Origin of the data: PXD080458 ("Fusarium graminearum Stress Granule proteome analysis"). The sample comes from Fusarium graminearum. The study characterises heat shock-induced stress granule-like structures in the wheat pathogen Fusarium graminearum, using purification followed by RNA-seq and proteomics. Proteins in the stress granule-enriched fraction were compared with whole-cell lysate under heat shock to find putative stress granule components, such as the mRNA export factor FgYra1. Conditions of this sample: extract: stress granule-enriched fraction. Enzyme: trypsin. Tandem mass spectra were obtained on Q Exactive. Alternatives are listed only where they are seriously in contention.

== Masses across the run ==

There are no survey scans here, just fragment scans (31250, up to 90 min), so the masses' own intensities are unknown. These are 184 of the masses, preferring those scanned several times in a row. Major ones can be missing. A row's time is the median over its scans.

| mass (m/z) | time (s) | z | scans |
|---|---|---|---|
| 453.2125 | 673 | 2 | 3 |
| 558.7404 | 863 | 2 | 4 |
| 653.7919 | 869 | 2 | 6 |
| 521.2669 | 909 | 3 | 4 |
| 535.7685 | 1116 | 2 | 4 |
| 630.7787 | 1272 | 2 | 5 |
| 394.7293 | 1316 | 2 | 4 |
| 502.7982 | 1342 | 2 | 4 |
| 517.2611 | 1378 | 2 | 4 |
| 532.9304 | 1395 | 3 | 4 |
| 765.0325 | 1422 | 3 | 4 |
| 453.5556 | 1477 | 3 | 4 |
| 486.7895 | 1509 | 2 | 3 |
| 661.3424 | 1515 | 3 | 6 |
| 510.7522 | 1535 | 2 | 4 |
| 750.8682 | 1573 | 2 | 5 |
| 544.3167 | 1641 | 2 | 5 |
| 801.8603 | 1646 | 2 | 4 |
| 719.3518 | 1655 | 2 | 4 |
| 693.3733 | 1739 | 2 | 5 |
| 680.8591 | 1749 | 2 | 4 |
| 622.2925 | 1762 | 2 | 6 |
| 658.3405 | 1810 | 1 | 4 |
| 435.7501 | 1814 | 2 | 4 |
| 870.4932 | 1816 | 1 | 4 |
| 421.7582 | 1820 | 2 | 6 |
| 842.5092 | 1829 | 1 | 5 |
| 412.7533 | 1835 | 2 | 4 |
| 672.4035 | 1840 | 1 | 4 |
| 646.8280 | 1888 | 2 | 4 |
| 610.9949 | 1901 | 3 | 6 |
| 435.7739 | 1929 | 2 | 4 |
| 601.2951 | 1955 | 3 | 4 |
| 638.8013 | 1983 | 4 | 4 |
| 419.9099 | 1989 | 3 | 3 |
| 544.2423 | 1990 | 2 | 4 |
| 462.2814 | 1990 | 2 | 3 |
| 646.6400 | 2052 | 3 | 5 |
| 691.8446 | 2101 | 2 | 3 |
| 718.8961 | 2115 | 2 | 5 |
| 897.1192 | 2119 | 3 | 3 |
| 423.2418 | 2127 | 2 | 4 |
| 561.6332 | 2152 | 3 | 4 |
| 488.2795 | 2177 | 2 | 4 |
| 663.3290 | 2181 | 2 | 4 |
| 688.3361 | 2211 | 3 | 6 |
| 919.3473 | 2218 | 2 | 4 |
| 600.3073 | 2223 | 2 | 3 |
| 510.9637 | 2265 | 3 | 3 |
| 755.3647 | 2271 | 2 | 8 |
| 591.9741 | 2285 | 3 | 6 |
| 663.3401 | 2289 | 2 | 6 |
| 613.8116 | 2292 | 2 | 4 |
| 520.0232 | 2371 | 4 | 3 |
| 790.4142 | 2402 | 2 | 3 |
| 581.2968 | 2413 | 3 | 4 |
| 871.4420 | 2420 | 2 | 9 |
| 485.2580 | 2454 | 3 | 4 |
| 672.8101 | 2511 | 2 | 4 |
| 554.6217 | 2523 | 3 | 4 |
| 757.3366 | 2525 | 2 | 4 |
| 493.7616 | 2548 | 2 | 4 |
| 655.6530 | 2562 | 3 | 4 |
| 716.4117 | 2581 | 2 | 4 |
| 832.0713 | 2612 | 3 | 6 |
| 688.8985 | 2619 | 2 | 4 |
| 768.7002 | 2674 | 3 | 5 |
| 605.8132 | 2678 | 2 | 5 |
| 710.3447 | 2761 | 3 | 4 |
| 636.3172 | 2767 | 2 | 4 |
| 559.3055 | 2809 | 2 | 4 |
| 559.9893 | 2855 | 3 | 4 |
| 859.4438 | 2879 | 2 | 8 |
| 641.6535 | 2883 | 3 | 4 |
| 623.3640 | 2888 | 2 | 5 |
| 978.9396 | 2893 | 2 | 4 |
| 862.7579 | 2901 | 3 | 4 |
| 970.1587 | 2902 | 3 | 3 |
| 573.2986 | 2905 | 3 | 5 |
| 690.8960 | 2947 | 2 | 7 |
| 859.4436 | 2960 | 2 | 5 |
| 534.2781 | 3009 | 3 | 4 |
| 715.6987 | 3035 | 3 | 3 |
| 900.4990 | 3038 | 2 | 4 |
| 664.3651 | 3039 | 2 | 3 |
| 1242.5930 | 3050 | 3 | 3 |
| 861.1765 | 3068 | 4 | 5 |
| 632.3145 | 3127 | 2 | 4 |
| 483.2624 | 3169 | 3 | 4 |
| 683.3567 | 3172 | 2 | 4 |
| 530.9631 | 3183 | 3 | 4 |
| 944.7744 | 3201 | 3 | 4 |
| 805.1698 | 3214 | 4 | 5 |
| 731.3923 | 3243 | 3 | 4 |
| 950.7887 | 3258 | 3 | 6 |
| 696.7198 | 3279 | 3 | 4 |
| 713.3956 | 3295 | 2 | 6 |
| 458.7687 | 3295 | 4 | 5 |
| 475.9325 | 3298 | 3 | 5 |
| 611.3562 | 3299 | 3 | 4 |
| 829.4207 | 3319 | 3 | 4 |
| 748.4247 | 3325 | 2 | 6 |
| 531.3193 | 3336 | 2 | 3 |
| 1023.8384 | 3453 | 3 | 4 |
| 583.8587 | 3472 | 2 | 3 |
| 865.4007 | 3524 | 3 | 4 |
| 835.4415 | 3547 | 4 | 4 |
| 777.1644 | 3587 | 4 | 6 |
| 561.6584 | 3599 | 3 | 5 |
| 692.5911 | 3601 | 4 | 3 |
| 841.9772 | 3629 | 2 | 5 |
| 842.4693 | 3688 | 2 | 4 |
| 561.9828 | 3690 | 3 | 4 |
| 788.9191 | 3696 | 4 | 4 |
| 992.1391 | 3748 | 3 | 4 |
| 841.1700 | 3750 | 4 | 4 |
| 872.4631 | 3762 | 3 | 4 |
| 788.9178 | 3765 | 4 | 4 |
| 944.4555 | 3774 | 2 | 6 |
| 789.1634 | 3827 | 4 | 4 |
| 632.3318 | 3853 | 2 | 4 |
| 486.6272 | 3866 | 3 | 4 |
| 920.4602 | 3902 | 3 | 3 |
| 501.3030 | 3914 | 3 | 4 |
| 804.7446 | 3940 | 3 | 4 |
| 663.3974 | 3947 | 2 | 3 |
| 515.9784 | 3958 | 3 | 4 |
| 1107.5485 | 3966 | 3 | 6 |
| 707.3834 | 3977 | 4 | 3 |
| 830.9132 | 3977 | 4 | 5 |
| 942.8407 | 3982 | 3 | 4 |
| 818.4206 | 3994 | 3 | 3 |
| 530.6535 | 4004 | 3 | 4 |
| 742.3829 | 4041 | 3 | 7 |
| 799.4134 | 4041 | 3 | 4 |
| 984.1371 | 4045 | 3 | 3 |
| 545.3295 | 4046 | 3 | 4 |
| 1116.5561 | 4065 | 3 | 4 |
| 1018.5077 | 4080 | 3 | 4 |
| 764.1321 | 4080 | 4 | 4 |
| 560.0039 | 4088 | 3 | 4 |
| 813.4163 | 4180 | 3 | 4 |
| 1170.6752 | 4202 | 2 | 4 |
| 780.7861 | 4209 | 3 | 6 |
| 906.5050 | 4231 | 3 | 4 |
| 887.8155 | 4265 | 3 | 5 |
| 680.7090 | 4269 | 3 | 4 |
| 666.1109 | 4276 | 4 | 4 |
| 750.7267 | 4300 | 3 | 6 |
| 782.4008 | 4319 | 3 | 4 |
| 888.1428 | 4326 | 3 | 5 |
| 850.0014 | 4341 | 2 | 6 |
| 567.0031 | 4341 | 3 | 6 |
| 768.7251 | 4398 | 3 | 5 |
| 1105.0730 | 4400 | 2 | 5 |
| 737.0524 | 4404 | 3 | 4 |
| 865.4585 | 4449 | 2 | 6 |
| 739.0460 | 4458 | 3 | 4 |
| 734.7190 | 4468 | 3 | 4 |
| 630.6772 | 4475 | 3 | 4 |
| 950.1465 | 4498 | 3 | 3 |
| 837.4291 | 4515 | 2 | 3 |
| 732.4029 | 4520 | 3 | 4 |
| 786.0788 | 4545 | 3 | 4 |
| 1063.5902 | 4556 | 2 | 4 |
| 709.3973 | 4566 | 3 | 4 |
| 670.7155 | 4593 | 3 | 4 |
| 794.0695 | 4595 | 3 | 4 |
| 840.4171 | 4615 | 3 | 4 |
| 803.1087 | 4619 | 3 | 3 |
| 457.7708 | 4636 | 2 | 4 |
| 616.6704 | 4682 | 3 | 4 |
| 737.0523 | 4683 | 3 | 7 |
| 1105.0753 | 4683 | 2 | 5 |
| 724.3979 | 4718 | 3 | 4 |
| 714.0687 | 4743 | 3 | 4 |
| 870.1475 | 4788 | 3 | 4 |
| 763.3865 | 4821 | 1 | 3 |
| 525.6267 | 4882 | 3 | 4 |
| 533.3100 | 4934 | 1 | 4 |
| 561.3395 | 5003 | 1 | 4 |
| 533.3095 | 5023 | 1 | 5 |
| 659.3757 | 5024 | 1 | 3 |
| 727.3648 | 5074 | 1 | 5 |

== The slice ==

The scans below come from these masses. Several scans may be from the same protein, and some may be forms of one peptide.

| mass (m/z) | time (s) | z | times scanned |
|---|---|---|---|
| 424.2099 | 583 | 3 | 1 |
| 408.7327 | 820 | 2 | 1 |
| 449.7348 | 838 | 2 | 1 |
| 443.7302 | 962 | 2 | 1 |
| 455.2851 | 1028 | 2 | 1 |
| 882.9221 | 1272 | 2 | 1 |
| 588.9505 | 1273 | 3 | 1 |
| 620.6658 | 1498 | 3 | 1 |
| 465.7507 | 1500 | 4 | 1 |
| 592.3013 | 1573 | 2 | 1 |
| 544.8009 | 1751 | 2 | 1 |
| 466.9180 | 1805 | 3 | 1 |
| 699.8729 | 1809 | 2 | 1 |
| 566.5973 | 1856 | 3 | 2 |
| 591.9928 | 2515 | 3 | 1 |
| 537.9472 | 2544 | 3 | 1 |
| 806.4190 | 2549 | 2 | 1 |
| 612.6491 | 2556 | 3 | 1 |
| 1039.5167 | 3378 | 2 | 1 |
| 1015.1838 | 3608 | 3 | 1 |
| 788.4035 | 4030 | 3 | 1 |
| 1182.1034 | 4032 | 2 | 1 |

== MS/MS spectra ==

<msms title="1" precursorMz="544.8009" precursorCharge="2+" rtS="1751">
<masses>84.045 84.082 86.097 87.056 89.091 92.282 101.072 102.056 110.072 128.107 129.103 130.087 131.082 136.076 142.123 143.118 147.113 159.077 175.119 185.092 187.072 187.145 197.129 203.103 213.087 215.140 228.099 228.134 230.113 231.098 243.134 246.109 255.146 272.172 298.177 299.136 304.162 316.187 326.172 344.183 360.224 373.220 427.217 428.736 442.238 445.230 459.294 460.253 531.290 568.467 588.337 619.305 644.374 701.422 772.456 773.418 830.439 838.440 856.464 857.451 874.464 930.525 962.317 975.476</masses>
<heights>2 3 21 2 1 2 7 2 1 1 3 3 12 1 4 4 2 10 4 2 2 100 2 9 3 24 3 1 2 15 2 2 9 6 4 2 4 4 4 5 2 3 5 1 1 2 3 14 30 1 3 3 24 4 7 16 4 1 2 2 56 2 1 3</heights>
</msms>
Peak assignments: 84.045 immonium E-H2O, 86.097 immonium L/I, 102.056 immonium E, 131.082 internal-AS-CO, 159.077 internal-AS, 175.119 y1, 187.145 a2, 197.129 b2-H2O, 203.103 internal-TE-CO, 213.087 internal-TE-H2O, 215.140 b2, 231.098 internal-TE, 243.134 internal-EL, 255.146 y2-NH3, 272.172 y2, 298.177 b3-H2O, 316.187 b3, 326.172 internal-ITE-H2O, 344.183 internal-ITE, 373.220 y3, 427.217 b4-H2O, 442.238 y4-H2O, 445.230 b4, 460.253 y4, 531.290 y5, 644.374 y6, 773.418 y7, 874.464 y8
Putative peptide: TITELASTPR
Estimated confidence: 0.99
Not ruled out: none close
From: Tryptophan synthase beta chain-like PALP domain-containing protein (FUG_LOCUS35182, A0A2H3FTP3, Gibberella zeae)

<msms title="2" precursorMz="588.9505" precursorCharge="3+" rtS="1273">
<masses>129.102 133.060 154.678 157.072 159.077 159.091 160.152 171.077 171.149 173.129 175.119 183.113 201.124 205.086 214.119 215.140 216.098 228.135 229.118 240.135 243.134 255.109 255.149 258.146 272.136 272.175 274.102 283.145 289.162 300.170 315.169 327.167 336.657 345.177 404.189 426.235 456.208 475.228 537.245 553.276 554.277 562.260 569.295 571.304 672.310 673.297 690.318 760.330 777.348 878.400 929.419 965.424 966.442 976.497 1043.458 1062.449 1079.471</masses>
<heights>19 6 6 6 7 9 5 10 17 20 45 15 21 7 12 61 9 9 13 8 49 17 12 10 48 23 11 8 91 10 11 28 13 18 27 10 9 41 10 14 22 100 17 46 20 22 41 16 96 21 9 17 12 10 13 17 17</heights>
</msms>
Peak assignments: 159.077 internal-SA, 173.129 internal-VT-CO, 175.119 y1, 183.113 internal-VT-H2O, 201.124 internal-VT, 214.119 internal-VN, 215.140 a2, 216.098 internal-SQ, 240.135 internal-GVT-H2O, 243.134 b2, 258.146 internal-GVT, 272.136 y2-NH3, 274.102 internal-ESG, 289.162 y2, 315.169 internal-TVN, 336.657 y6-H2O++, 345.177 internal-SGVT, 404.189 y3, 475.228 y4, 562.260 y5, 569.295 b6-H2O, 672.310 y6-H2O, 673.297 y6-NH3, 690.318 y6, 760.330 y7-NH3, 777.348 y7, 878.400 y8, 965.424 y9, 1062.449 y10-NH3, 1079.471 y10
Putative peptide: LESGVTVNSTSQSADNR
Estimated confidence: 0.99
Not ruled out: none close
From: Serine/threonine-protein phosphatase (FUG_LOCUS289694, A0A2H3FWP3, Gibberella zeae)

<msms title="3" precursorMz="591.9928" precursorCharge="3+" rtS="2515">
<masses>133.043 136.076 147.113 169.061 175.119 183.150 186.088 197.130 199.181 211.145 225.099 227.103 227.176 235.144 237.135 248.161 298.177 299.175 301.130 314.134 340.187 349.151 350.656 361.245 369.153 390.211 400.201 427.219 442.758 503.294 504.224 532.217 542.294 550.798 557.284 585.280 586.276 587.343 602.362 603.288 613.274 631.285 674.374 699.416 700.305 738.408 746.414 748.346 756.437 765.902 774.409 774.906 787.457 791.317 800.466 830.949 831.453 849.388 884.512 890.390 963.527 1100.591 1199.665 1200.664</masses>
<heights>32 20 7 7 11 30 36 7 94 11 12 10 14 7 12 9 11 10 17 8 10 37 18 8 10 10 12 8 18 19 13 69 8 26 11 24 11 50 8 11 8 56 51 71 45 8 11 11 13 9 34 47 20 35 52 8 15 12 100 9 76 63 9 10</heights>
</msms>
Peak assignments: 136.076 immonium Y, 175.119 y1, 199.181 a2, 227.176 b2, 298.177 internal-TPV, 299.175 internal-IGQ, 349.151 internal-GQY, 390.211 y3, 400.201 internal-YVH, 503.294 y4, 550.798 y9++, 602.362 y5, 699.416 y6, 774.409 y13++, 774.906 y13++ 13C, 800.466 y7, 830.949 y14++, 831.453 y14++ 13C, 963.527 y8, 1100.591 y9, 1199.665 y10, 1200.664 y10 13C
Putative peptide: LIGQYVHYTPVLTNR
Estimated confidence: 0.99
Not ruled out: none close
From: Tryptophan synthase beta chain-like PALP domain-containing protein (FUG_LOCUS35182, A0A2H3FTP3, Gibberella zeae)
Apparently also in the isolation window: HSSGYVC[Carbamidomethyl]VPLSPELTK (3+, m/z 591.97): 147.113 y1, 225.099 b2, 248.161 y2, 361.245 y3, 369.153 b4, 532.217 b5, 587.343 y5, 631.285 b6, 674.374 y6, 787.457 y7, 791.317 b7, 884.512 y8, 890.390 b8

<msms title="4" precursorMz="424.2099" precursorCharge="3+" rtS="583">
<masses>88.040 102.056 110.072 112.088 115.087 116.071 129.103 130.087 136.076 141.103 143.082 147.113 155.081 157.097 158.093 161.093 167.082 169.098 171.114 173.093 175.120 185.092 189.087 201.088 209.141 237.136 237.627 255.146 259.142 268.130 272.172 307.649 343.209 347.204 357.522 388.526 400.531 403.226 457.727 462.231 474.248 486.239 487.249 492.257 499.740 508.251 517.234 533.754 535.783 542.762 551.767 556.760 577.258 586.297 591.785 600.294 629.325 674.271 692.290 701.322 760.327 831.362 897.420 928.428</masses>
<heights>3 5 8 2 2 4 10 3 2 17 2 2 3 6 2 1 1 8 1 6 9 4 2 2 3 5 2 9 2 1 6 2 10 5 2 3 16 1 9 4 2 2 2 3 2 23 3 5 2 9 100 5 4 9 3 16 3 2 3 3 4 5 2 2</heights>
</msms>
Peak assignments: 88.040 immonium D, 102.056 immonium E, 112.088 immonium R-NH3, 141.103 a2, 157.097 internal-PS-CO, 158.093 y1-NH3, 161.093 internal-ST-CO, 167.082 internal-PS-H2O, 169.098 b2, 173.093 internal-EA-CO, 175.120 y1, 185.092 internal-PS, 189.087 internal-ST, 201.088 internal-EA, 255.146 y2-NH3, 272.172 y2, 343.209 y3, 400.531 y11+++, 457.727 y8++, 499.740 y9-NH3++, 508.251 y9++, 542.762 y10-H2O++, 551.767 y10++, 586.297 y5, 591.785 y11-NH3++, 600.294 y11++, 701.322 y6, 897.420 y8-NH3
Putative peptide: APSTGRDNEAPR
Estimated confidence: 0.99
Not ruled out: none close
From: Tryptophan synthase beta chain-like PALP domain-containing protein (FUG_LOCUS35182, A0A2H3FTP3, Gibberella zeae)
Apparently also in the isolation window: HVATTADDDATR (3+, m/z 424.86): 237.136 b2, 347.204 y3, 462.231 y4, 577.258 y5, 692.290 y6

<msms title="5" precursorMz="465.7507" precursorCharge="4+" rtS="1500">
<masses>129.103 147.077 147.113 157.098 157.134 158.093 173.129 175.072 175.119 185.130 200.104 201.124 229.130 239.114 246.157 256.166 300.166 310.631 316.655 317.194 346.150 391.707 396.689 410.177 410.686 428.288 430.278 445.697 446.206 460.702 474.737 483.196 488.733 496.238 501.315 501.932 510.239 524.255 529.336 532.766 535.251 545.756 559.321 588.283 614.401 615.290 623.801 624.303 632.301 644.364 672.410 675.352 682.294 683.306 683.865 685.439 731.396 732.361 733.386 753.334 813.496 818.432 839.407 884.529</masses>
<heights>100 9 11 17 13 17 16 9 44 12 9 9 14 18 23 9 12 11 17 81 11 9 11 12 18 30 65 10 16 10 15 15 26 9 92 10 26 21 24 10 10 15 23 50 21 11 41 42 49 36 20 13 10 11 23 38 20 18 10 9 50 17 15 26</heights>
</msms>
Peak assignments: 129.103 a2, 147.077 internal-SS-CO, 157.098 b2, 157.134 internal-AL-CO, 158.093 y1-NH3, 173.129 internal-VT-CO, 175.072 internal-SS, 175.119 y1, 185.130 internal-AL, 200.104 internal-AQ, 201.124 internal-VT, 229.130 y2-NH3, 239.114 internal-TH, 246.157 y2, 256.166 b3, 300.166 y3-NH3, 317.194 y3, 430.278 y4, 488.733 b10++, 501.315 y5, 501.932 y15+++, 524.255 b11++, 588.283 b12++, 614.401 y6, 615.290 b13-NH3++, 623.801 b13++, 624.303 b13++ 13C, 675.352 y14-NH3++, 683.865 y14++, 685.439 y7, 813.496 y8, 839.407 b9, 884.529 y9
Putative peptide: GVVTHSSGNHAQALALAAR
Estimated confidence: 0.99
Not ruled out: none close
From: Tryptophan synthase beta chain-like PALP domain-containing protein (FUG_LOCUS35182, A0A2H3FTP3, Gibberella zeae)

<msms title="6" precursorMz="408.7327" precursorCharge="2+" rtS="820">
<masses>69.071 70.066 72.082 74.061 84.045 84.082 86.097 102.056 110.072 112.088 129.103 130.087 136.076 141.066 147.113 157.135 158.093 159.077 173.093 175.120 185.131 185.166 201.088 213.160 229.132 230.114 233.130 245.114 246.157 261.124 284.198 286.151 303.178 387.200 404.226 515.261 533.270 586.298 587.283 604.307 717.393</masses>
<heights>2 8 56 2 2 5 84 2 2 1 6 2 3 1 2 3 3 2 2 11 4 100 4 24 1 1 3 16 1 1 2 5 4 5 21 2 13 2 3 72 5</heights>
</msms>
Peak assignments: 72.082 immonium V, 74.061 immonium T, 84.045 immonium E-H2O, 86.097 immonium L/I, 102.056 immonium E, 112.088 immonium R-NH3, 141.066 internal-TG-H2O, 157.135 internal-IA-CO, 158.093 y1-NH3, 159.077 internal-TG, 173.093 internal-AE-CO, 175.120 y1, 185.131 internal-IA, 185.166 a2, 201.088 internal-AE, 213.160 b2, 229.132 y2-NH3, 230.114 internal-TGA, 246.157 y2, 284.198 b3, 286.151 y3-NH3, 303.178 y3, 387.200 y4-NH3, 404.226 y4, 515.261 y5-H2O, 533.270 y5, 586.298 y6-H2O, 587.283 y6-NH3, 604.307 y6, 717.393 y7
Putative peptide: VIAETGAR
Estimated confidence: 0.99
Not ruled out: none close
From: Tryptophan synthase beta chain-like PALP domain-containing protein (FUG_LOCUS35182, A0A2H3FTP3, Gibberella zeae)

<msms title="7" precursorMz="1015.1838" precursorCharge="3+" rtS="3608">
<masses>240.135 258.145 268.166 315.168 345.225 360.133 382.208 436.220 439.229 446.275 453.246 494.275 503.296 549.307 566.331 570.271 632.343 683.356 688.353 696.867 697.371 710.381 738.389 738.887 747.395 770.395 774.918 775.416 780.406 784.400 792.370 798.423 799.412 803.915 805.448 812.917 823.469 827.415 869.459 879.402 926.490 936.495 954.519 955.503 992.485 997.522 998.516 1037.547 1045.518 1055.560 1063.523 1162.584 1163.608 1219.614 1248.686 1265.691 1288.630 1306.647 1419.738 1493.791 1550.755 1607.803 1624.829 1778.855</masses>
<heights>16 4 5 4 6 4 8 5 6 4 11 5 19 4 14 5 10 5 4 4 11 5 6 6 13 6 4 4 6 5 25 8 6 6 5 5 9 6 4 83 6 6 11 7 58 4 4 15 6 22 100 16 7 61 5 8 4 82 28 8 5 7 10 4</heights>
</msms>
Peak assignments: 240.135 b2-H2O, 258.145 b2, 268.166 internal-PGL, 315.168 internal-SGVA, 345.225 y3, 382.208 internal-PGLN, 439.229 internal-PLGGGG, 446.275 y4, 453.246 internal-PGLNA, 503.296 y5, 566.331 internal-PGLNAI, 632.343 y6, 710.381 b7, 738.389 b16-H2O++, 738.887 b16-NH3++, 747.395 b16++, 792.370 y7, 803.915 b17-H2O++, 812.917 b17++, 823.469 b8, 869.459 b18++, 879.402 y8, 936.495 b9-H2O, 954.519 b9, 992.485 y9, 1037.547 b10-H2O, 1045.518 y22++, 1055.560 b10, 1063.523 y10, 1162.584 y11, 1219.614 y12, 1265.691 b12, 1288.630 y13-H2O, 1306.647 y13, 1419.738 y14, 1493.791 b16, 1607.803 y16, 1624.829 b17, 1778.855 y19
Putative peptide: EKPGLNAIMTPLGGGGMLSGVALSC[Carbamidomethyl]EGTGIR
Estimated confidence: 0.99
Not ruled out: none close
From: Tryptophan synthase beta chain-like PALP domain-containing protein (FUG_LOCUS35182, A0A2H3FTP3, Gibberella zeae)

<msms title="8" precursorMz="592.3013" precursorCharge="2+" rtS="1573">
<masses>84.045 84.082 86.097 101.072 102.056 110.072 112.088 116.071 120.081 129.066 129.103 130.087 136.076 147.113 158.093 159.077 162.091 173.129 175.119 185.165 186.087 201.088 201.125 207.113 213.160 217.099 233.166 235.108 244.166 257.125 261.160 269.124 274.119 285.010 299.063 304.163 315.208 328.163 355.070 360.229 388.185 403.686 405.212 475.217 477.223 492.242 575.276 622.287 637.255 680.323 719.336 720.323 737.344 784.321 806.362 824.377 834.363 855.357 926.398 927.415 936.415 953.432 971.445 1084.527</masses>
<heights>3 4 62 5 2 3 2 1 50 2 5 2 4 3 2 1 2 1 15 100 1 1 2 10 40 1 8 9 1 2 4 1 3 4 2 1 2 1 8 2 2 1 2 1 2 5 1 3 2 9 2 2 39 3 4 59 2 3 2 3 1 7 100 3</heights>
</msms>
Peak assignments: 84.045 immonium E-H2O, 86.097 immonium L/I, 102.056 immonium E, 112.088 immonium R-NH3, 120.081 immonium F, 158.093 y1-NH3, 175.119 y1, 185.165 a2, 207.113 internal-FS-CO, 213.160 b2, 217.099 internal-FS-H2O, 233.166 internal-IF-CO, 235.108 internal-FS, 261.160 internal-IF, 304.163 y2, 360.229 b3, 388.185 y3-NH3, 403.686 y8-H2O++, 405.212 y3, 475.217 y4-NH3, 477.223 y9-H2O++, 492.242 y4, 575.276 y5-H2O, 680.323 y6, 719.336 y7-H2O, 720.323 y7-NH3, 737.344 y7, 806.362 y8-H2O, 824.377 y8, 953.432 y9-H2O, 971.445 y9, 1084.527 y10
Putative peptide: VIFSGSTSTER
Estimated confidence: 0.99
Not ruled out: none close
From: Tryptophan synthase beta chain-like PALP domain-containing protein (FUG_LOCUS35182, A0A2H3FTP3, Gibberella zeae)
Apparently also in the isolation window: AGQAAFGNMC[Carbamidomethyl]R (2+, m/z 591.76): 129.066 b2, 257.125 b3, 328.163 b4, 637.255 y5, 784.321 y6, 855.357 y7, 926.398 y8

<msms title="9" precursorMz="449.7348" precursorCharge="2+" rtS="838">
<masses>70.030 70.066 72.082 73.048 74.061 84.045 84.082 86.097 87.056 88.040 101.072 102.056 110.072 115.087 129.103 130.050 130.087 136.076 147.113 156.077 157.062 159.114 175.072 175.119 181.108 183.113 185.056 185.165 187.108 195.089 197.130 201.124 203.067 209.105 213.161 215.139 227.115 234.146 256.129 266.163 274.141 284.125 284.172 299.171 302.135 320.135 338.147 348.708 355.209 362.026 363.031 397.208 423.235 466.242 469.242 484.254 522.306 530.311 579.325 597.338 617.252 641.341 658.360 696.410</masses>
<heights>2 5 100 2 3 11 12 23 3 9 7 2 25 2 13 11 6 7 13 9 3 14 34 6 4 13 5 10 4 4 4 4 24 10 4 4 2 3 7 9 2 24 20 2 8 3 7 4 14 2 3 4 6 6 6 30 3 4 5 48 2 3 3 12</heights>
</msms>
Peak assignments: 72.082 immonium V, 84.045 immonium E-H2O, 84.082 immonium K-NH3, 86.097 immonium L/I, 88.040 a1, 102.056 immonium E, 110.072 immonium H, 129.103 y1-H2O, 130.087 y1-NH3, 147.113 y1, 159.114 internal-SV-CO, 175.072 a2, 181.108 internal-AH-CO, 185.056 b2-H2O, 185.165 internal-VI-CO, 187.108 internal-SV, 203.067 b2, 209.105 internal-AH, 213.161 internal-VI, 266.163 y2-H2O, 274.141 a3, 284.125 b3-H2O, 284.172 y2, 299.171 y5++, 302.135 b3, 320.135 internal-EAH-H2O, 338.147 internal-EAH, 348.708 y6++, 355.209 y3, 397.208 b4-H2O, 466.242 y4-H2O, 484.254 y4, 579.325 y5-H2O, 597.338 y5, 696.410 y6
Putative peptide: DSVIEAHK
Estimated confidence: 0.99
Not ruled out: none close
From: Tryptophan synthase beta chain-like PALP domain-containing protein (FUG_LOCUS35182, A0A2H3FTP3, Gibberella zeae)

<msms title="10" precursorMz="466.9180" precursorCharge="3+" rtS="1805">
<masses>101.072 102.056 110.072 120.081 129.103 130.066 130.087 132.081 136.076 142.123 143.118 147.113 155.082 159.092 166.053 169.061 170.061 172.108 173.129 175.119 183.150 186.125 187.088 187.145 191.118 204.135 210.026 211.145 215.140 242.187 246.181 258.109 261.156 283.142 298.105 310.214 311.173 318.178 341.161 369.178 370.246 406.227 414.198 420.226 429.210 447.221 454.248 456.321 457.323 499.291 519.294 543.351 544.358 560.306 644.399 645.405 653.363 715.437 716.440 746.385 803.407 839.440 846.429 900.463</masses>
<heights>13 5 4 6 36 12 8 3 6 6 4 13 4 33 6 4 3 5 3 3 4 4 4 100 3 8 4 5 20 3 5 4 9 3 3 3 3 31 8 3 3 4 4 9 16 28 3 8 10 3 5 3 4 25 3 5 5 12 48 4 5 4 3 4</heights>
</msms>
Peak assignments: 101.072 immonium Q, 102.056 immonium E, 129.103 y1-H2O, 130.087 y1-NH3, 147.113 y1, 159.092 immonium W, 186.125 y2-H2O, 204.135 y2, 242.187 b2, 261.156 y3, 318.178 y4, 341.161 internal-PGW, 370.246 b3, 420.226 b7++, 429.210 y5-H2O, 447.221 y5, 454.248 internal-PGWL, 499.291 b4, 560.306 y6, 653.363 b6, 746.385 y7, 803.407 y8, 839.440 b7, 900.463 y9
Putative peptide: LKQEPGWLEGGGK
Estimated confidence: 0.99
Not ruled out: none close
From: Tryptophan synthase beta chain-like PALP domain-containing protein (FUG_LOCUS35182, A0A2H3FTP3, Gibberella zeae)

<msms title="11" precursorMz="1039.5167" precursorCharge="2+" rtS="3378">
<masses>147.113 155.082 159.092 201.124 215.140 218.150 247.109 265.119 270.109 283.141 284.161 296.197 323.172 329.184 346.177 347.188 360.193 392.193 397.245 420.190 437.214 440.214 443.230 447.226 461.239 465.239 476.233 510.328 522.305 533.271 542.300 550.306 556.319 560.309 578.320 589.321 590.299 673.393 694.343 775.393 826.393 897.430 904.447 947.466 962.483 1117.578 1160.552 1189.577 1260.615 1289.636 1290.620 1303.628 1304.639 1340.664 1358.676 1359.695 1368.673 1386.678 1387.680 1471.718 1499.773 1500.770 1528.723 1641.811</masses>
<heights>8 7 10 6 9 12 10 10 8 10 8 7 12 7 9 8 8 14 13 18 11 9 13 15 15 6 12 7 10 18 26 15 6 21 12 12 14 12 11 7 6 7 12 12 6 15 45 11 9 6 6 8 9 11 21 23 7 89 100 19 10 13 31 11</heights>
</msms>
Peak assignments: 147.113 y1, 155.082 b2, 159.092 immonium W, 201.124 y2-NH3, 218.150 y2, 283.141 internal-PAN, 323.172 b4, 329.184 y3-H2O, 347.188 y3, 420.190 b5-NH3, 437.214 b5, 476.233 y4, 522.305 a6, 533.271 b6-NH3, 550.306 b6, 589.321 y5, 590.299 b7-NH3, 775.393 y6, 904.447 y7, 962.483 y18++, 1189.577 y10, 1260.615 y11, 1303.628 b14, 1304.639 b14 13C, 1471.718 y13, 1528.723 y14, 1641.811 y15
Putative peptide: PGPANLGPNAGLDEWLEEAK
Estimated confidence: 0.99
Not ruled out: none close
From: Serine/threonine-protein phosphatase (FUG_LOCUS289694, A0A2H3FWP3, Gibberella zeae)

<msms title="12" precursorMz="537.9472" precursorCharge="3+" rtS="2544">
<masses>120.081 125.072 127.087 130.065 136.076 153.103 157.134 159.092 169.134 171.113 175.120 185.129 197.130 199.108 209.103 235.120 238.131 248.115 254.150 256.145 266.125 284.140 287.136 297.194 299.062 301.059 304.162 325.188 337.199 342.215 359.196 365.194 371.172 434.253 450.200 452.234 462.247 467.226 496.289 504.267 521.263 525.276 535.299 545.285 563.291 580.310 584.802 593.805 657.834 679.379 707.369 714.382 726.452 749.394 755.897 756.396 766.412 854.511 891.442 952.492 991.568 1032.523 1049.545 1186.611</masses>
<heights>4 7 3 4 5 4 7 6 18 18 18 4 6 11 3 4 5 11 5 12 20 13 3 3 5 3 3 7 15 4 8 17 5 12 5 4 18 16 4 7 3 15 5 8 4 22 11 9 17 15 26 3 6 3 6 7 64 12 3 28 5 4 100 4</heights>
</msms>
Peak assignments: 136.076 immonium Y, 159.092 immonium W, 169.134 internal-PV-CO, 171.113 a2, 175.120 y1, 197.130 internal-PV, 199.108 b2, 209.103 internal-AH, 235.120 internal-HP, 254.150 internal-PVG, 256.145 internal-PW-CO, 266.125 internal-GAH, 284.140 internal-PW, 287.136 y2-NH3, 304.162 y2, 325.188 internal-PVGA, 365.194 internal-VGAH, 371.172 internal-PWS, 450.200 y3-NH3, 462.247 internal-PVGAH, 467.226 y3, 504.267 y13+++, 525.276 y8++, 535.299 a6, 545.285 b6-H2O, 563.291 b6, 580.310 y4, 584.802 y9-H2O++, 593.805 y9++, 657.834 y11++, 679.379 y5, 707.369 y12++, 755.897 y13++, 756.396 y13++ 13C, 766.412 y6, 952.492 y7, 1032.523 b10, 1049.545 y8, 1186.611 y9
Putative peptide: TPVGAHPWSVIYER
Estimated confidence: 0.99
Not ruled out: none close
From: Tryptophan synthase beta chain-like PALP domain-containing protein (FUG_LOCUS35182, A0A2H3FTP3, Gibberella zeae)

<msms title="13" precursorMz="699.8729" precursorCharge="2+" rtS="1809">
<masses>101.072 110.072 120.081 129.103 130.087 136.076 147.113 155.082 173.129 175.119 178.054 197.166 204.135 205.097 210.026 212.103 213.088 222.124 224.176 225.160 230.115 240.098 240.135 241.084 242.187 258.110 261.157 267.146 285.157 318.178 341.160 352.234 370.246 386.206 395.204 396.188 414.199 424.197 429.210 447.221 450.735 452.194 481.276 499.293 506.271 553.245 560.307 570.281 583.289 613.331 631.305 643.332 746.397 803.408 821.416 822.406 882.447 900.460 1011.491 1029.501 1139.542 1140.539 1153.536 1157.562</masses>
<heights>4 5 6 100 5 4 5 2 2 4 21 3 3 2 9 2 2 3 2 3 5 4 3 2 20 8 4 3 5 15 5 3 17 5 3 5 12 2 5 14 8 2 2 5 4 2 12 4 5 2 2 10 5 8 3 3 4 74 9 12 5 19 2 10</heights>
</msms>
Same neutral mass as scan 10, in a different charge state and at about the same time. Shared peaks include scan 10's y1, y2, y3, y4, y5, y6, y8 and y9.
Peak assignments: 101.072 immonium Q, 129.103 y1-H2O, 130.087 y1-NH3, 147.113 y1, 155.082 internal-PG, 204.135 y2, 224.176 b2-H2O, 225.160 b2-NH3, 230.115 internal-QE-CO, 240.098 internal-QE-H2O, 242.187 b2, 258.110 internal-QE, 261.157 y3, 318.178 y4, 341.160 internal-PGW, 352.234 b3-H2O, 370.246 b3, 386.206 internal-KQE, 429.210 y5-H2O, 447.221 y5, 450.735 y9++, 481.276 b4-H2O, 499.293 b4, 560.307 y6, 570.281 y11-H2O++, 583.289 internal-PGWLE, 643.332 y12++, 803.408 y8, 882.447 y9-H2O, 900.460 y9, 1011.491 y10-H2O, 1029.501 y10, 1139.542 y11-H2O, 1140.539 y11-NH3, 1157.562 y11
Putative peptide: LKQEPGWLEGGGK
Estimated confidence: 0.99
Not ruled out: none close
From: Tryptophan synthase beta chain-like PALP domain-containing protein (FUG_LOCUS35182, A0A2H3FTP3, Gibberella zeae)

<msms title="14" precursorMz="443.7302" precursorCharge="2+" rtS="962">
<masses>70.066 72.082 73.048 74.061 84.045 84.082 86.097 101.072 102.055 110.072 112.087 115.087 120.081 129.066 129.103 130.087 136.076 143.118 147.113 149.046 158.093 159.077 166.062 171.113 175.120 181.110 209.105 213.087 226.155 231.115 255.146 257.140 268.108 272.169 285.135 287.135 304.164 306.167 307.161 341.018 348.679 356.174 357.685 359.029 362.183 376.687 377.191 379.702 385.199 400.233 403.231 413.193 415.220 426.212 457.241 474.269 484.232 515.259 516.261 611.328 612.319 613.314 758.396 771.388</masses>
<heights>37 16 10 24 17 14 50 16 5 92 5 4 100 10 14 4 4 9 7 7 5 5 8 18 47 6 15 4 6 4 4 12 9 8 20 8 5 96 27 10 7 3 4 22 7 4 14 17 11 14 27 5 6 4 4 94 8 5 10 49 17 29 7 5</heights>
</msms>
Peak assignments: 72.082 immonium V, 84.045 immonium E-H2O, 101.072 a2, 102.055 immonium E, 110.072 immonium H, 112.087 immonium R-NH3, 120.081 immonium F, 129.066 b2, 143.118 internal-AV-CO, 158.093 y1-NH3, 171.113 internal-AV, 175.120 y1, 181.110 internal-HA-CO, 209.105 internal-HA, 257.140 internal-FH-CO, 285.135 internal-FH, 287.135 y2-NH3, 304.164 y2, 306.167 y5++, 356.174 internal-AFH, 379.702 y6++, 385.199 a4, 403.231 y3, 413.193 b4, 415.220 y7++, 457.241 y4-NH3, 474.269 y4, 484.232 b5, 611.328 y5, 758.396 y6
Putative peptide: GAFHAVER
Estimated confidence: 0.99
Not ruled out: none close
From: Tryptophan synthase beta chain-like PALP domain-containing protein (FUG_LOCUS35182, A0A2H3FTP3, Gibberella zeae)

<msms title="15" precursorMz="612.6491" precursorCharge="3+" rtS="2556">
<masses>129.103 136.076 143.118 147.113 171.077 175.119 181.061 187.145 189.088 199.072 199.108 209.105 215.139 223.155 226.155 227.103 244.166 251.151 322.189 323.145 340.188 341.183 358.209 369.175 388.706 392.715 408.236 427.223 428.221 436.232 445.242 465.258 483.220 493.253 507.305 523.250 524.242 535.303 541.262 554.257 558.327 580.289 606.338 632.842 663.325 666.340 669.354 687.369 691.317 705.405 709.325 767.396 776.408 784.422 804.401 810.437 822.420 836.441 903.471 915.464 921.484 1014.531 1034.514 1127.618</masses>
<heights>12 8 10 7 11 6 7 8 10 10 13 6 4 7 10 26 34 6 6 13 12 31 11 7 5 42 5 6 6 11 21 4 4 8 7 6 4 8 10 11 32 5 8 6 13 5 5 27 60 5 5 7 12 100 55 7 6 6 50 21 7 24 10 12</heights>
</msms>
Peak assignments: 129.103 y1-H2O, 147.113 y1, 189.088 a2, 199.072 b2-H2O, 199.108 internal-PE-CO, 209.105 internal-AH, 223.155 internal-HI-CO, 226.155 y2-H2O, 227.103 internal-PE, 244.166 y2, 251.151 internal-HI, 322.189 internal-AHI, 323.145 internal-NAH, 340.188 internal-PEI, 341.183 y3-NH3, 358.209 y3, 369.175 b4-H2O, 392.715 y7++, 427.223 internal-PEIS, 436.232 internal-INAH, 445.242 y4, 483.220 b5-H2O, 541.262 internal-PEISN, 554.257 b6-H2O, 558.327 y5, 632.842 y11++, 669.354 y6-H2O, 687.369 y6, 691.317 b7-H2O, 709.325 b7, 767.396 y7-NH3, 784.422 y7, 804.401 b8-H2O, 810.437 y15++, 822.420 b8, 903.471 b9-H2O, 915.464 y8, 921.484 b9, 1014.531 y9, 1034.514 b10-H2O, 1127.618 y10
Putative peptide: ESGINAHIVMPEISNPK
Estimated confidence: 0.99
Not ruled out: none close
From: Tryptophan synthase beta chain-like PALP domain-containing protein (FUG_LOCUS35182, A0A2H3FTP3, Gibberella zeae)

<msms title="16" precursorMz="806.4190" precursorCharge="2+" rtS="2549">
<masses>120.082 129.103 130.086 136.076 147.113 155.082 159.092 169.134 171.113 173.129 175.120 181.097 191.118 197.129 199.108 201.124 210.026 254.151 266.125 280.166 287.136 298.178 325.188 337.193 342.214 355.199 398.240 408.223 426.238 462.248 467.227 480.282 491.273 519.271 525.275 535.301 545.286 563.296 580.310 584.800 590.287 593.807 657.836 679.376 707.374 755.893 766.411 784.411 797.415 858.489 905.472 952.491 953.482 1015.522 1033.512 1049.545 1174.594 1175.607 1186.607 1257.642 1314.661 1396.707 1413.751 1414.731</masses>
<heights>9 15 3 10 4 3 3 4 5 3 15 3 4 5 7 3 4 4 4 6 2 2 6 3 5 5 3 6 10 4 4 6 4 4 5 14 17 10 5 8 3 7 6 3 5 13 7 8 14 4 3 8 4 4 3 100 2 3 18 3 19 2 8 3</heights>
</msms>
Same neutral mass as scan 12, in a different charge state and at about the same time. Recurring here: scan 12's y7, y8, y8++, y9, y9++, y11++, y12++ and y13++.
Peak assignments: 136.076 immonium Y, 159.092 immonium W, 169.134 internal-PV-CO, 171.113 a2, 175.120 y1, 181.097 b2-H2O, 197.129 internal-PV, 199.108 b2, 254.151 internal-PVG, 266.125 internal-GAH, 280.166 b3-H2O, 287.136 y2-NH3, 298.178 b3, 325.188 internal-PVGA, 337.193 b4-H2O, 355.199 b4, 398.240 a5, 408.223 b5-H2O, 426.238 b5, 462.248 internal-PVGAH, 467.227 y3, 525.275 y8++, 535.301 a6, 545.286 b6-H2O, 563.296 b6, 580.310 y4, 584.800 y9-H2O++, 593.807 y9++, 657.836 y11++, 679.376 y5, 707.374 y12++, 755.893 y13++, 766.411 y6, 797.415 p-H2O++, 952.491 y7, 1049.545 y8, 1186.607 y9, 1257.642 y10, 1314.661 y11, 1396.707 y12-NH3
Putative peptide: TPVGAHPWSVIYER
Estimated confidence: 0.99
Not ruled out: none close
From: Tryptophan synthase beta chain-like PALP domain-containing protein (FUG_LOCUS35182, A0A2H3FTP3, Gibberella zeae)

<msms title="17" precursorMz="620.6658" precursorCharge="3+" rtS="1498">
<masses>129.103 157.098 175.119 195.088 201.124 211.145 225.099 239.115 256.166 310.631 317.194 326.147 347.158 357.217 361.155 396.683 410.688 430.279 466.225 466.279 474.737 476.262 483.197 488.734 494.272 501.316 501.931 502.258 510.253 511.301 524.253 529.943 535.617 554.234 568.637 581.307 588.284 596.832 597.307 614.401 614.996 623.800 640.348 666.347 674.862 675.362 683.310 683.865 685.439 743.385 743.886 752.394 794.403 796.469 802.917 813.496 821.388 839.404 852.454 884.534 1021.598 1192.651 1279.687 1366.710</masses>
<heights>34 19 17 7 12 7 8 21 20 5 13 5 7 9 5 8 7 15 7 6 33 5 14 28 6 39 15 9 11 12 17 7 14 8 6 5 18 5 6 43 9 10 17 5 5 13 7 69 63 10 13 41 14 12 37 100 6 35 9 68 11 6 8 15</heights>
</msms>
Same neutral mass as scan 5, at another charge and at about the same time. The peaks in common include scan 5's y3, y4, y5, y6, y7, y8, y9 and y14++.
Peak assignments: 129.103 a2, 157.098 b2, 175.119 y1, 201.124 internal-VT, 225.099 internal-HS, 239.115 internal-TH, 256.166 b3, 317.194 y3, 326.147 internal-THS, 357.217 b4, 430.279 y4, 466.279 a5, 476.262 b5-H2O, 488.734 b10++, 494.272 b5, 501.316 y5, 511.301 y10++, 524.253 b11++, 535.617 y16+++, 568.637 y17+++, 581.307 b6, 588.284 b12++, 596.832 y12++, 614.401 y6, 614.996 p-NH3+++, 623.800 b13++, 640.348 y13++, 674.862 y14-H2O++, 683.865 y14++, 685.439 y7, 743.385 y15-H2O++, 743.886 y15-NH3++, 752.394 y15++, 794.403 y16-NH3++, 796.469 y8-NH3, 802.917 y16++, 813.496 y8, 821.388 b9-H2O, 839.404 b9, 852.454 y17++, 884.534 y9, 1021.598 y10, 1192.651 y12, 1279.687 y13, 1366.710 y14
Putative peptide: GVVTHSSGNHAQALALAAR
Estimated confidence: 0.99
Not ruled out: none close
From: Tryptophan synthase beta chain-like PALP domain-containing protein (FUG_LOCUS35182, A0A2H3FTP3, Gibberella zeae)

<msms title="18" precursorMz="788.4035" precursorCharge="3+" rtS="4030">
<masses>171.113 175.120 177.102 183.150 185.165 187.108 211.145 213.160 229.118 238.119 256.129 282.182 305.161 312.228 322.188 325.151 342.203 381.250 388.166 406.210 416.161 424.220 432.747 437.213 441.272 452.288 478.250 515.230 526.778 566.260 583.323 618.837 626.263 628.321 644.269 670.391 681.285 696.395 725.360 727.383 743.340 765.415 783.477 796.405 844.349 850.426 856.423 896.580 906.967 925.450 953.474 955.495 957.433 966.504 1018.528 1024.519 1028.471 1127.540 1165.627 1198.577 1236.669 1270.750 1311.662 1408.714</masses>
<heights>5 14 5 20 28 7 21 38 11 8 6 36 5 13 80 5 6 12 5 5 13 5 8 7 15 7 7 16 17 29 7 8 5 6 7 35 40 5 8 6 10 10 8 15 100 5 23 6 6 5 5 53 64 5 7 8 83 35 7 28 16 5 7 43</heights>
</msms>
Peak assignments: 171.113 internal-AV, 175.120 y1, 183.150 internal-PL-CO, 185.165 a2, 211.145 internal-PL, 213.160 b2, 229.118 internal-VE, 238.119 internal-PSA-H2O, 256.129 internal-PSA, 282.182 internal-PLA, 305.161 y2-NH3, 312.228 b3, 322.188 y2, 381.250 internal-VPLA, 416.161 internal-PSAC[Carbamidomethyl], 437.213 y3, 441.272 b4, 452.288 internal-PLAVA, 515.230 internal-PSAC[Carbamidomethyl]V, 566.260 y4, 681.285 y5, 696.395 b7, 844.349 y6, 856.423 b8, 955.495 b9, 957.433 y7, 1028.471 y8, 1127.540 y9, 1165.627 b11, 1198.577 y10, 1236.669 b12, 1311.662 y11, 1408.714 y12
Putative peptide: LVVEPSAC[Carbamidomethyl]VPLAVALYDEDFR
Estimated confidence: 0.99
Not ruled out: none close
From: Tryptophan synthase beta chain-like PALP domain-containing protein (FUG_LOCUS35182, A0A2H3FTP3, Gibberella zeae)

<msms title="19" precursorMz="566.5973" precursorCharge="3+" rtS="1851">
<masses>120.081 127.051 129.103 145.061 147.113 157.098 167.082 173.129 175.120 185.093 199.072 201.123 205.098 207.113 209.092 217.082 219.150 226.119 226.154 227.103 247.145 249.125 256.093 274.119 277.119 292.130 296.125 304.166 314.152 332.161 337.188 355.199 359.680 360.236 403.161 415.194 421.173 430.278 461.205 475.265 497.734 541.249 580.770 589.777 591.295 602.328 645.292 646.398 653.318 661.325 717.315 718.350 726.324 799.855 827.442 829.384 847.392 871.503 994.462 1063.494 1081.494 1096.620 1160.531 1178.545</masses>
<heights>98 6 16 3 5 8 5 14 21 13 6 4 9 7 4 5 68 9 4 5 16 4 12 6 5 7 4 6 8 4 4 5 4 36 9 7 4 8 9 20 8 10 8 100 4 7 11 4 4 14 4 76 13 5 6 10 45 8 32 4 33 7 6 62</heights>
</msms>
Peak assignments: 120.081 immonium F, 127.051 internal-GS-H2O, 145.061 internal-GS, 157.098 internal-PS-CO, 167.082 internal-PS-H2O, 175.120 y1, 185.093 internal-PS, 199.072 internal-SE-H2O, 205.098 internal-FG, 209.092 internal-EP-H2O, 217.082 internal-SE, 219.150 a2, 227.103 internal-EP, 247.145 b2, 249.125 internal-FE-CO, 274.119 internal-FGS-H2O, 277.119 internal-FE, 292.130 internal-FGS, 304.166 b3, 314.152 internal-PSF-H2O, 332.161 internal-PSF, 359.680 y7++, 360.236 y3, 415.194 y8-H2O++, 421.173 internal-FGSE, 461.205 internal-EPSF, 475.265 y4, 497.734 y9++, 541.249 y10++, 580.770 y11-H2O++, 589.777 y11++, 645.292 y12-H2O++, 661.325 y6, 717.315 y14-H2O++, 718.350 y7, 726.324 y14++, 799.855 y15++, 829.384 y8-H2O, 847.392 y8, 994.462 y9, 1081.494 y10, 1160.531 y11-H2O, 1178.545 y11
Putative peptide: VFGSEPSFEGADDGKR
Estimated confidence: 0.99
Not ruled out: none close
From: Tryptophan synthase beta chain-like PALP domain-containing protein (FUG_LOCUS35182, A0A2H3FTP3, Gibberella zeae)

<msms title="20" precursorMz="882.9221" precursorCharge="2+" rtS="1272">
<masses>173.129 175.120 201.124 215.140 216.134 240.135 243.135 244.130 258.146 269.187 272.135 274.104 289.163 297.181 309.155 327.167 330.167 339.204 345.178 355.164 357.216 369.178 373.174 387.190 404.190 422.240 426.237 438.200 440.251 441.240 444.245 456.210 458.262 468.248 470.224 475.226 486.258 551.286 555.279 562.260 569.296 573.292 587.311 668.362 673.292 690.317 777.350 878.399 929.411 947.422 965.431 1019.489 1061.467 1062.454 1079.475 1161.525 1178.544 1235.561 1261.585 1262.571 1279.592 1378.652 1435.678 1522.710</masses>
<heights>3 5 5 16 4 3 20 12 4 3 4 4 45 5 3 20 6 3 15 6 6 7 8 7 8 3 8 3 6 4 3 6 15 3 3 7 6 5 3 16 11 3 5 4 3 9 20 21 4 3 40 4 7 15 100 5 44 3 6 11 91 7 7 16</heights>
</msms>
The same neutral mass as scan 2, in a different charge state and at about the same time. Recurring here: that scan's y3, y4, y5, y6, y7, y8, y9 and y10.
Peak assignments: 173.129 internal-VT-CO, 175.120 y1, 201.124 internal-VT, 215.140 a2, 240.135 internal-GVT-H2O, 243.135 b2, 244.130 internal-SGV, 258.146 internal-GVT, 272.135 y2-NH3, 274.104 internal-ESG, 289.163 y2, 330.167 b3, 345.178 internal-SGVT, 357.216 internal-GVTV, 369.178 b4-H2O, 373.174 internal-ESGV, 387.190 b4, 404.190 y3, 458.262 a5, 468.248 b5-H2O, 475.226 y4, 486.258 b5, 562.260 y5, 569.296 b6-H2O, 587.311 b6, 668.362 b7-H2O, 673.292 y6-NH3, 690.317 y6, 777.350 y7, 878.399 y8, 947.422 y9-H2O, 965.431 y9, 1061.467 y10-H2O, 1062.454 y10-NH3, 1079.475 y10, 1161.525 y11-NH3, 1178.544 y11, 1261.585 y12-H2O, 1262.571 y12-NH3, 1279.592 y12, 1378.652 y13, 1435.678 y14, 1522.710 y15
Putative peptide: LESGVTVNSTSQSADNR
Estimated confidence: 0.99
Not ruled out: none close
From: Serine/threonine-protein phosphatase (FUG_LOCUS289694, A0A2H3FWP3, Gibberella zeae)

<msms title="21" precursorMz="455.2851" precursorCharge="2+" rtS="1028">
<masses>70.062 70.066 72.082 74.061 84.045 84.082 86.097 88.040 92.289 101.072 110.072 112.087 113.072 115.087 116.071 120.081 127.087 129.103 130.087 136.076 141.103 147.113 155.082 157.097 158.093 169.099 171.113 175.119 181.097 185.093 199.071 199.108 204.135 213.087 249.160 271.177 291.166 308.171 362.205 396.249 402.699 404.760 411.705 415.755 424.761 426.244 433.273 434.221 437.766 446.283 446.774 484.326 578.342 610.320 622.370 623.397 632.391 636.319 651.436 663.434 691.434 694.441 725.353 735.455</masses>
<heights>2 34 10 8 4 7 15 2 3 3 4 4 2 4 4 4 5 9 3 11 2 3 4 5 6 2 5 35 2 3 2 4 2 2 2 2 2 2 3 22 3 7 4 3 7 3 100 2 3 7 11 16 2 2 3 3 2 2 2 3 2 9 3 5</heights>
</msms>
Peak assignments: 70.066 immonium P, 72.082 immonium V, 74.061 a1, 86.097 immonium L/I, 112.087 immonium R-NH3, 141.103 internal-PA-CO, 158.093 y1-NH3, 169.099 internal-PA, 171.113 a2, 175.119 y1, 181.097 b2-H2O, 199.108 b2, 271.177 y2-NH3, 396.249 y7-NH3++, 404.760 y7++, 426.244 b4, 446.283 p-H2O++, 446.774 p-NH3++, 484.326 y4, 622.370 b6, 623.397 y5-NH3, 694.441 y6-NH3, 735.455 b7
Putative peptide: TPARPVLR
Estimated confidence: 0.95
Not ruled out: none close
From: Tryptophan synthase beta chain-like PALP domain-containing protein (FUG_LOCUS35182, A0A2H3FTP3, Gibberella zeae)

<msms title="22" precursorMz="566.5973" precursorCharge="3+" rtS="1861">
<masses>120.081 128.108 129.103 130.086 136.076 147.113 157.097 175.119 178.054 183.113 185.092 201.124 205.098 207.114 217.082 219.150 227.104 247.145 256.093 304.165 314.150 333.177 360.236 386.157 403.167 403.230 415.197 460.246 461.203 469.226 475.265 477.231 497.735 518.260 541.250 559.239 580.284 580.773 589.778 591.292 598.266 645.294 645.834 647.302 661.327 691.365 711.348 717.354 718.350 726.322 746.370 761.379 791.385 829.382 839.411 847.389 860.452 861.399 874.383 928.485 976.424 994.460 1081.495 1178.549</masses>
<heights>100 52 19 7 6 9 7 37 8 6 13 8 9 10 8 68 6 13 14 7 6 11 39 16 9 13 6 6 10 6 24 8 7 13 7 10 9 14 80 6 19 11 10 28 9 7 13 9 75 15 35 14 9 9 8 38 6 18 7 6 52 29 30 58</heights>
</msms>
The same precursor as scan 19 and at about the same time. The peaks in common include scan 19's y8, y9, y9++, y10, y10++, y11, y11++ and y14++.
Peak assignments: 120.081 immonium F, 157.097 internal-PS-CO, 175.119 y1, 185.092 internal-PS, 205.098 internal-FG, 217.082 internal-SE, 219.150 a2, 227.104 internal-EP, 247.145 b2, 304.165 b3, 360.236 y3, 415.197 y8-H2O++, 461.203 internal-EPSF, 475.265 y4, 497.735 y9++, 541.250 y10++, 580.773 y11-H2O++, 589.778 y11++, 645.294 y12-H2O++, 661.327 y6, 718.350 y7, 726.322 y14++, 829.382 y8-H2O, 847.389 y8, 994.460 y9, 1081.495 y10, 1178.549 y11
Putative peptide: VFGSEPSFEGADDGKR
Estimated confidence: 0.99
Not ruled out: none close
From: Tryptophan synthase beta chain-like PALP domain-containing protein (FUG_LOCUS35182, A0A2H3FTP3, Gibberella zeae)

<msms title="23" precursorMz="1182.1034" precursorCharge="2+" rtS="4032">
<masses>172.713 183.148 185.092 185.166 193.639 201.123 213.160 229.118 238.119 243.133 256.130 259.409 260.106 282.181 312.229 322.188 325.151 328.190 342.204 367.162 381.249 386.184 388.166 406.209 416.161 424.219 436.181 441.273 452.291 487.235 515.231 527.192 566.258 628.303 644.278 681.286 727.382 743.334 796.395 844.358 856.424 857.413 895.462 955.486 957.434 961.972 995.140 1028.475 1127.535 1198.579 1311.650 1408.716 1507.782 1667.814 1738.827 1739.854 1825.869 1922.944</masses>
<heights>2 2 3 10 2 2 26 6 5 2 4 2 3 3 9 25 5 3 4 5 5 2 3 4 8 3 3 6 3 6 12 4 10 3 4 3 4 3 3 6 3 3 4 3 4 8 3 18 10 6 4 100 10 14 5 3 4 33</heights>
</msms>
Same neutral mass as scan 18, in a different charge state and at about the same time. Shared peaks include that scan's y5, y6, y7, y8, y9, y10, y11 and y12.
Peak assignments: 185.092 internal-PS, 185.166 a2, 201.123 internal-VE-CO, 213.160 b2, 229.118 internal-VE, 238.119 internal-PSA-H2O, 256.130 internal-PSA, 260.106 internal-C[Carbamidomethyl]V, 282.181 internal-PLA, 312.229 b3, 322.188 y2, 328.190 internal-VVE, 381.249 internal-VPLA, 416.161 internal-PSAC[Carbamidomethyl], 441.273 b4, 452.291 internal-PLAVA, 515.231 internal-PSAC[Carbamidomethyl]V, 566.258 y4, 681.286 y5, 844.358 y6, 856.424 b8, 955.486 b9, 957.434 y7, 961.972 y17++, 1028.475 y8, 1127.535 y9, 1198.579 y10, 1311.650 y11, 1408.716 y12, 1507.782 y13, 1667.814 y14, 1825.869 y16, 1922.944 y17
Putative peptide: LVVEPSAC[Carbamidomethyl]VPLAVALYDEDFR
Estimated confidence: 0.99
Not ruled out: none close
From: Tryptophan synthase beta chain-like PALP domain-containing protein (FUG_LOCUS35182, A0A2H3FTP3, Gibberella zeae)

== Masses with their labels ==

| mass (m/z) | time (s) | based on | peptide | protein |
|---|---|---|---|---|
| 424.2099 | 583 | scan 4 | APSTGRDNEAPR | Tryptophan synthase beta chain-like PALP domain-containing protein (A0A2H3FTP3) |
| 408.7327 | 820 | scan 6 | VIAETGAR | Tryptophan synthase beta chain-like PALP domain-containing protein (A0A2H3FTP3) |
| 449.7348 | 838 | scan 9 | DSVIEAHK | Tryptophan synthase beta chain-like PALP domain-containing protein (A0A2H3FTP3) |
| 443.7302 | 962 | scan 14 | GAFHAVER | Tryptophan synthase beta chain-like PALP domain-containing protein (A0A2H3FTP3) |
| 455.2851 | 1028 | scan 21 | TPARPVLR | Tryptophan synthase beta chain-like PALP domain-containing protein (A0A2H3FTP3) |
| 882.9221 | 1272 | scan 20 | LESGVTVNSTSQSADNR | Serine/threonine-protein phosphatase (A0A2H3FWP3) |
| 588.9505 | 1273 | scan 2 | LESGVTVNSTSQSADNR | Serine/threonine-protein phosphatase (A0A2H3FWP3) |
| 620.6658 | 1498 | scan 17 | GVVTHSSGNHAQALALAAR | Tryptophan synthase beta chain-like PALP domain-containing protein (A0A2H3FTP3) |
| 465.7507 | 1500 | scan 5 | GVVTHSSGNHAQALALAAR | Tryptophan synthase beta chain-like PALP domain-containing protein (A0A2H3FTP3) |
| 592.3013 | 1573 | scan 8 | VIFSGSTSTER | Tryptophan synthase beta chain-like PALP domain-containing protein (A0A2H3FTP3) |
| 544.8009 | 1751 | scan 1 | TITELASTPR | Tryptophan synthase beta chain-like PALP domain-containing protein (A0A2H3FTP3) |
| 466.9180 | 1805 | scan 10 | LKQEPGWLEGGGK | Tryptophan synthase beta chain-like PALP domain-containing protein (A0A2H3FTP3) |
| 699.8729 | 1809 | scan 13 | LKQEPGWLEGGGK | Tryptophan synthase beta chain-like PALP domain-containing protein (A0A2H3FTP3) |
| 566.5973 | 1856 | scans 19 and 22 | VFGSEPSFEGADDGKR | Tryptophan synthase beta chain-like PALP domain-containing protein (A0A2H3FTP3) |
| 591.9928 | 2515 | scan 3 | LIGQYVHYTPVLTNR | Tryptophan synthase beta chain-like PALP domain-containing protein (A0A2H3FTP3) |
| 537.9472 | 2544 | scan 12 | TPVGAHPWSVIYER | Tryptophan synthase beta chain-like PALP domain-containing protein (A0A2H3FTP3) |
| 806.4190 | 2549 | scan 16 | TPVGAHPWSVIYER | Tryptophan synthase beta chain-like PALP domain-containing protein (A0A2H3FTP3) |
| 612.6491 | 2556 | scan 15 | ESGINAHIVMPEISNPK | Tryptophan synthase beta chain-like PALP domain-containing protein (A0A2H3FTP3) |
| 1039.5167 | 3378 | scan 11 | PGPANLGPNAGLDEWLEEAK | Serine/threonine-protein phosphatase (A0A2H3FWP3) |
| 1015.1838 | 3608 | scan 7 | EKPGLNAIMTPLGGGGMLSGVALSC[Carbamidomethyl]EGTGIR | Tryptophan synthase beta chain-like PALP domain-containing protein (A0A2H3FTP3) |
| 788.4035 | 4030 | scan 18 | LVVEPSAC[Carbamidomethyl]VPLAVALYDEDFR | Tryptophan synthase beta chain-like PALP domain-containing protein (A0A2H3FTP3) |
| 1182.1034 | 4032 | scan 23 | LVVEPSAC[Carbamidomethyl]VPLAVALYDEDFR | Tryptophan synthase beta chain-like PALP domain-containing protein (A0A2H3FTP3) |

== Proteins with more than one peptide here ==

- Scans 1, 3, 4, 5, 6, 7, 8, 9, 10, 12, 13, 14, 15, 16, 17, 18, 19, 21, 22 and 23: 15 peptides of Tryptophan synthase beta chain-like PALP domain-containing protein (FUG_LOCUS35182, A0A2H3FTP3, Gibberella zeae). These scans cover residues 13-45, 59-66, 84-104, 107-142, 154-164, 171-178, 222-233, 237-283, 305-318 and 345-365 of its 398 residues.
- Scans 2, 11 and 20: 2 peptides of Serine/threonine-protein phosphatase (FUG_LOCUS289694, A0A2H3FWP3, Gibberella zeae). These scans cover residues 8-27 and 152-168 of its 401 residues.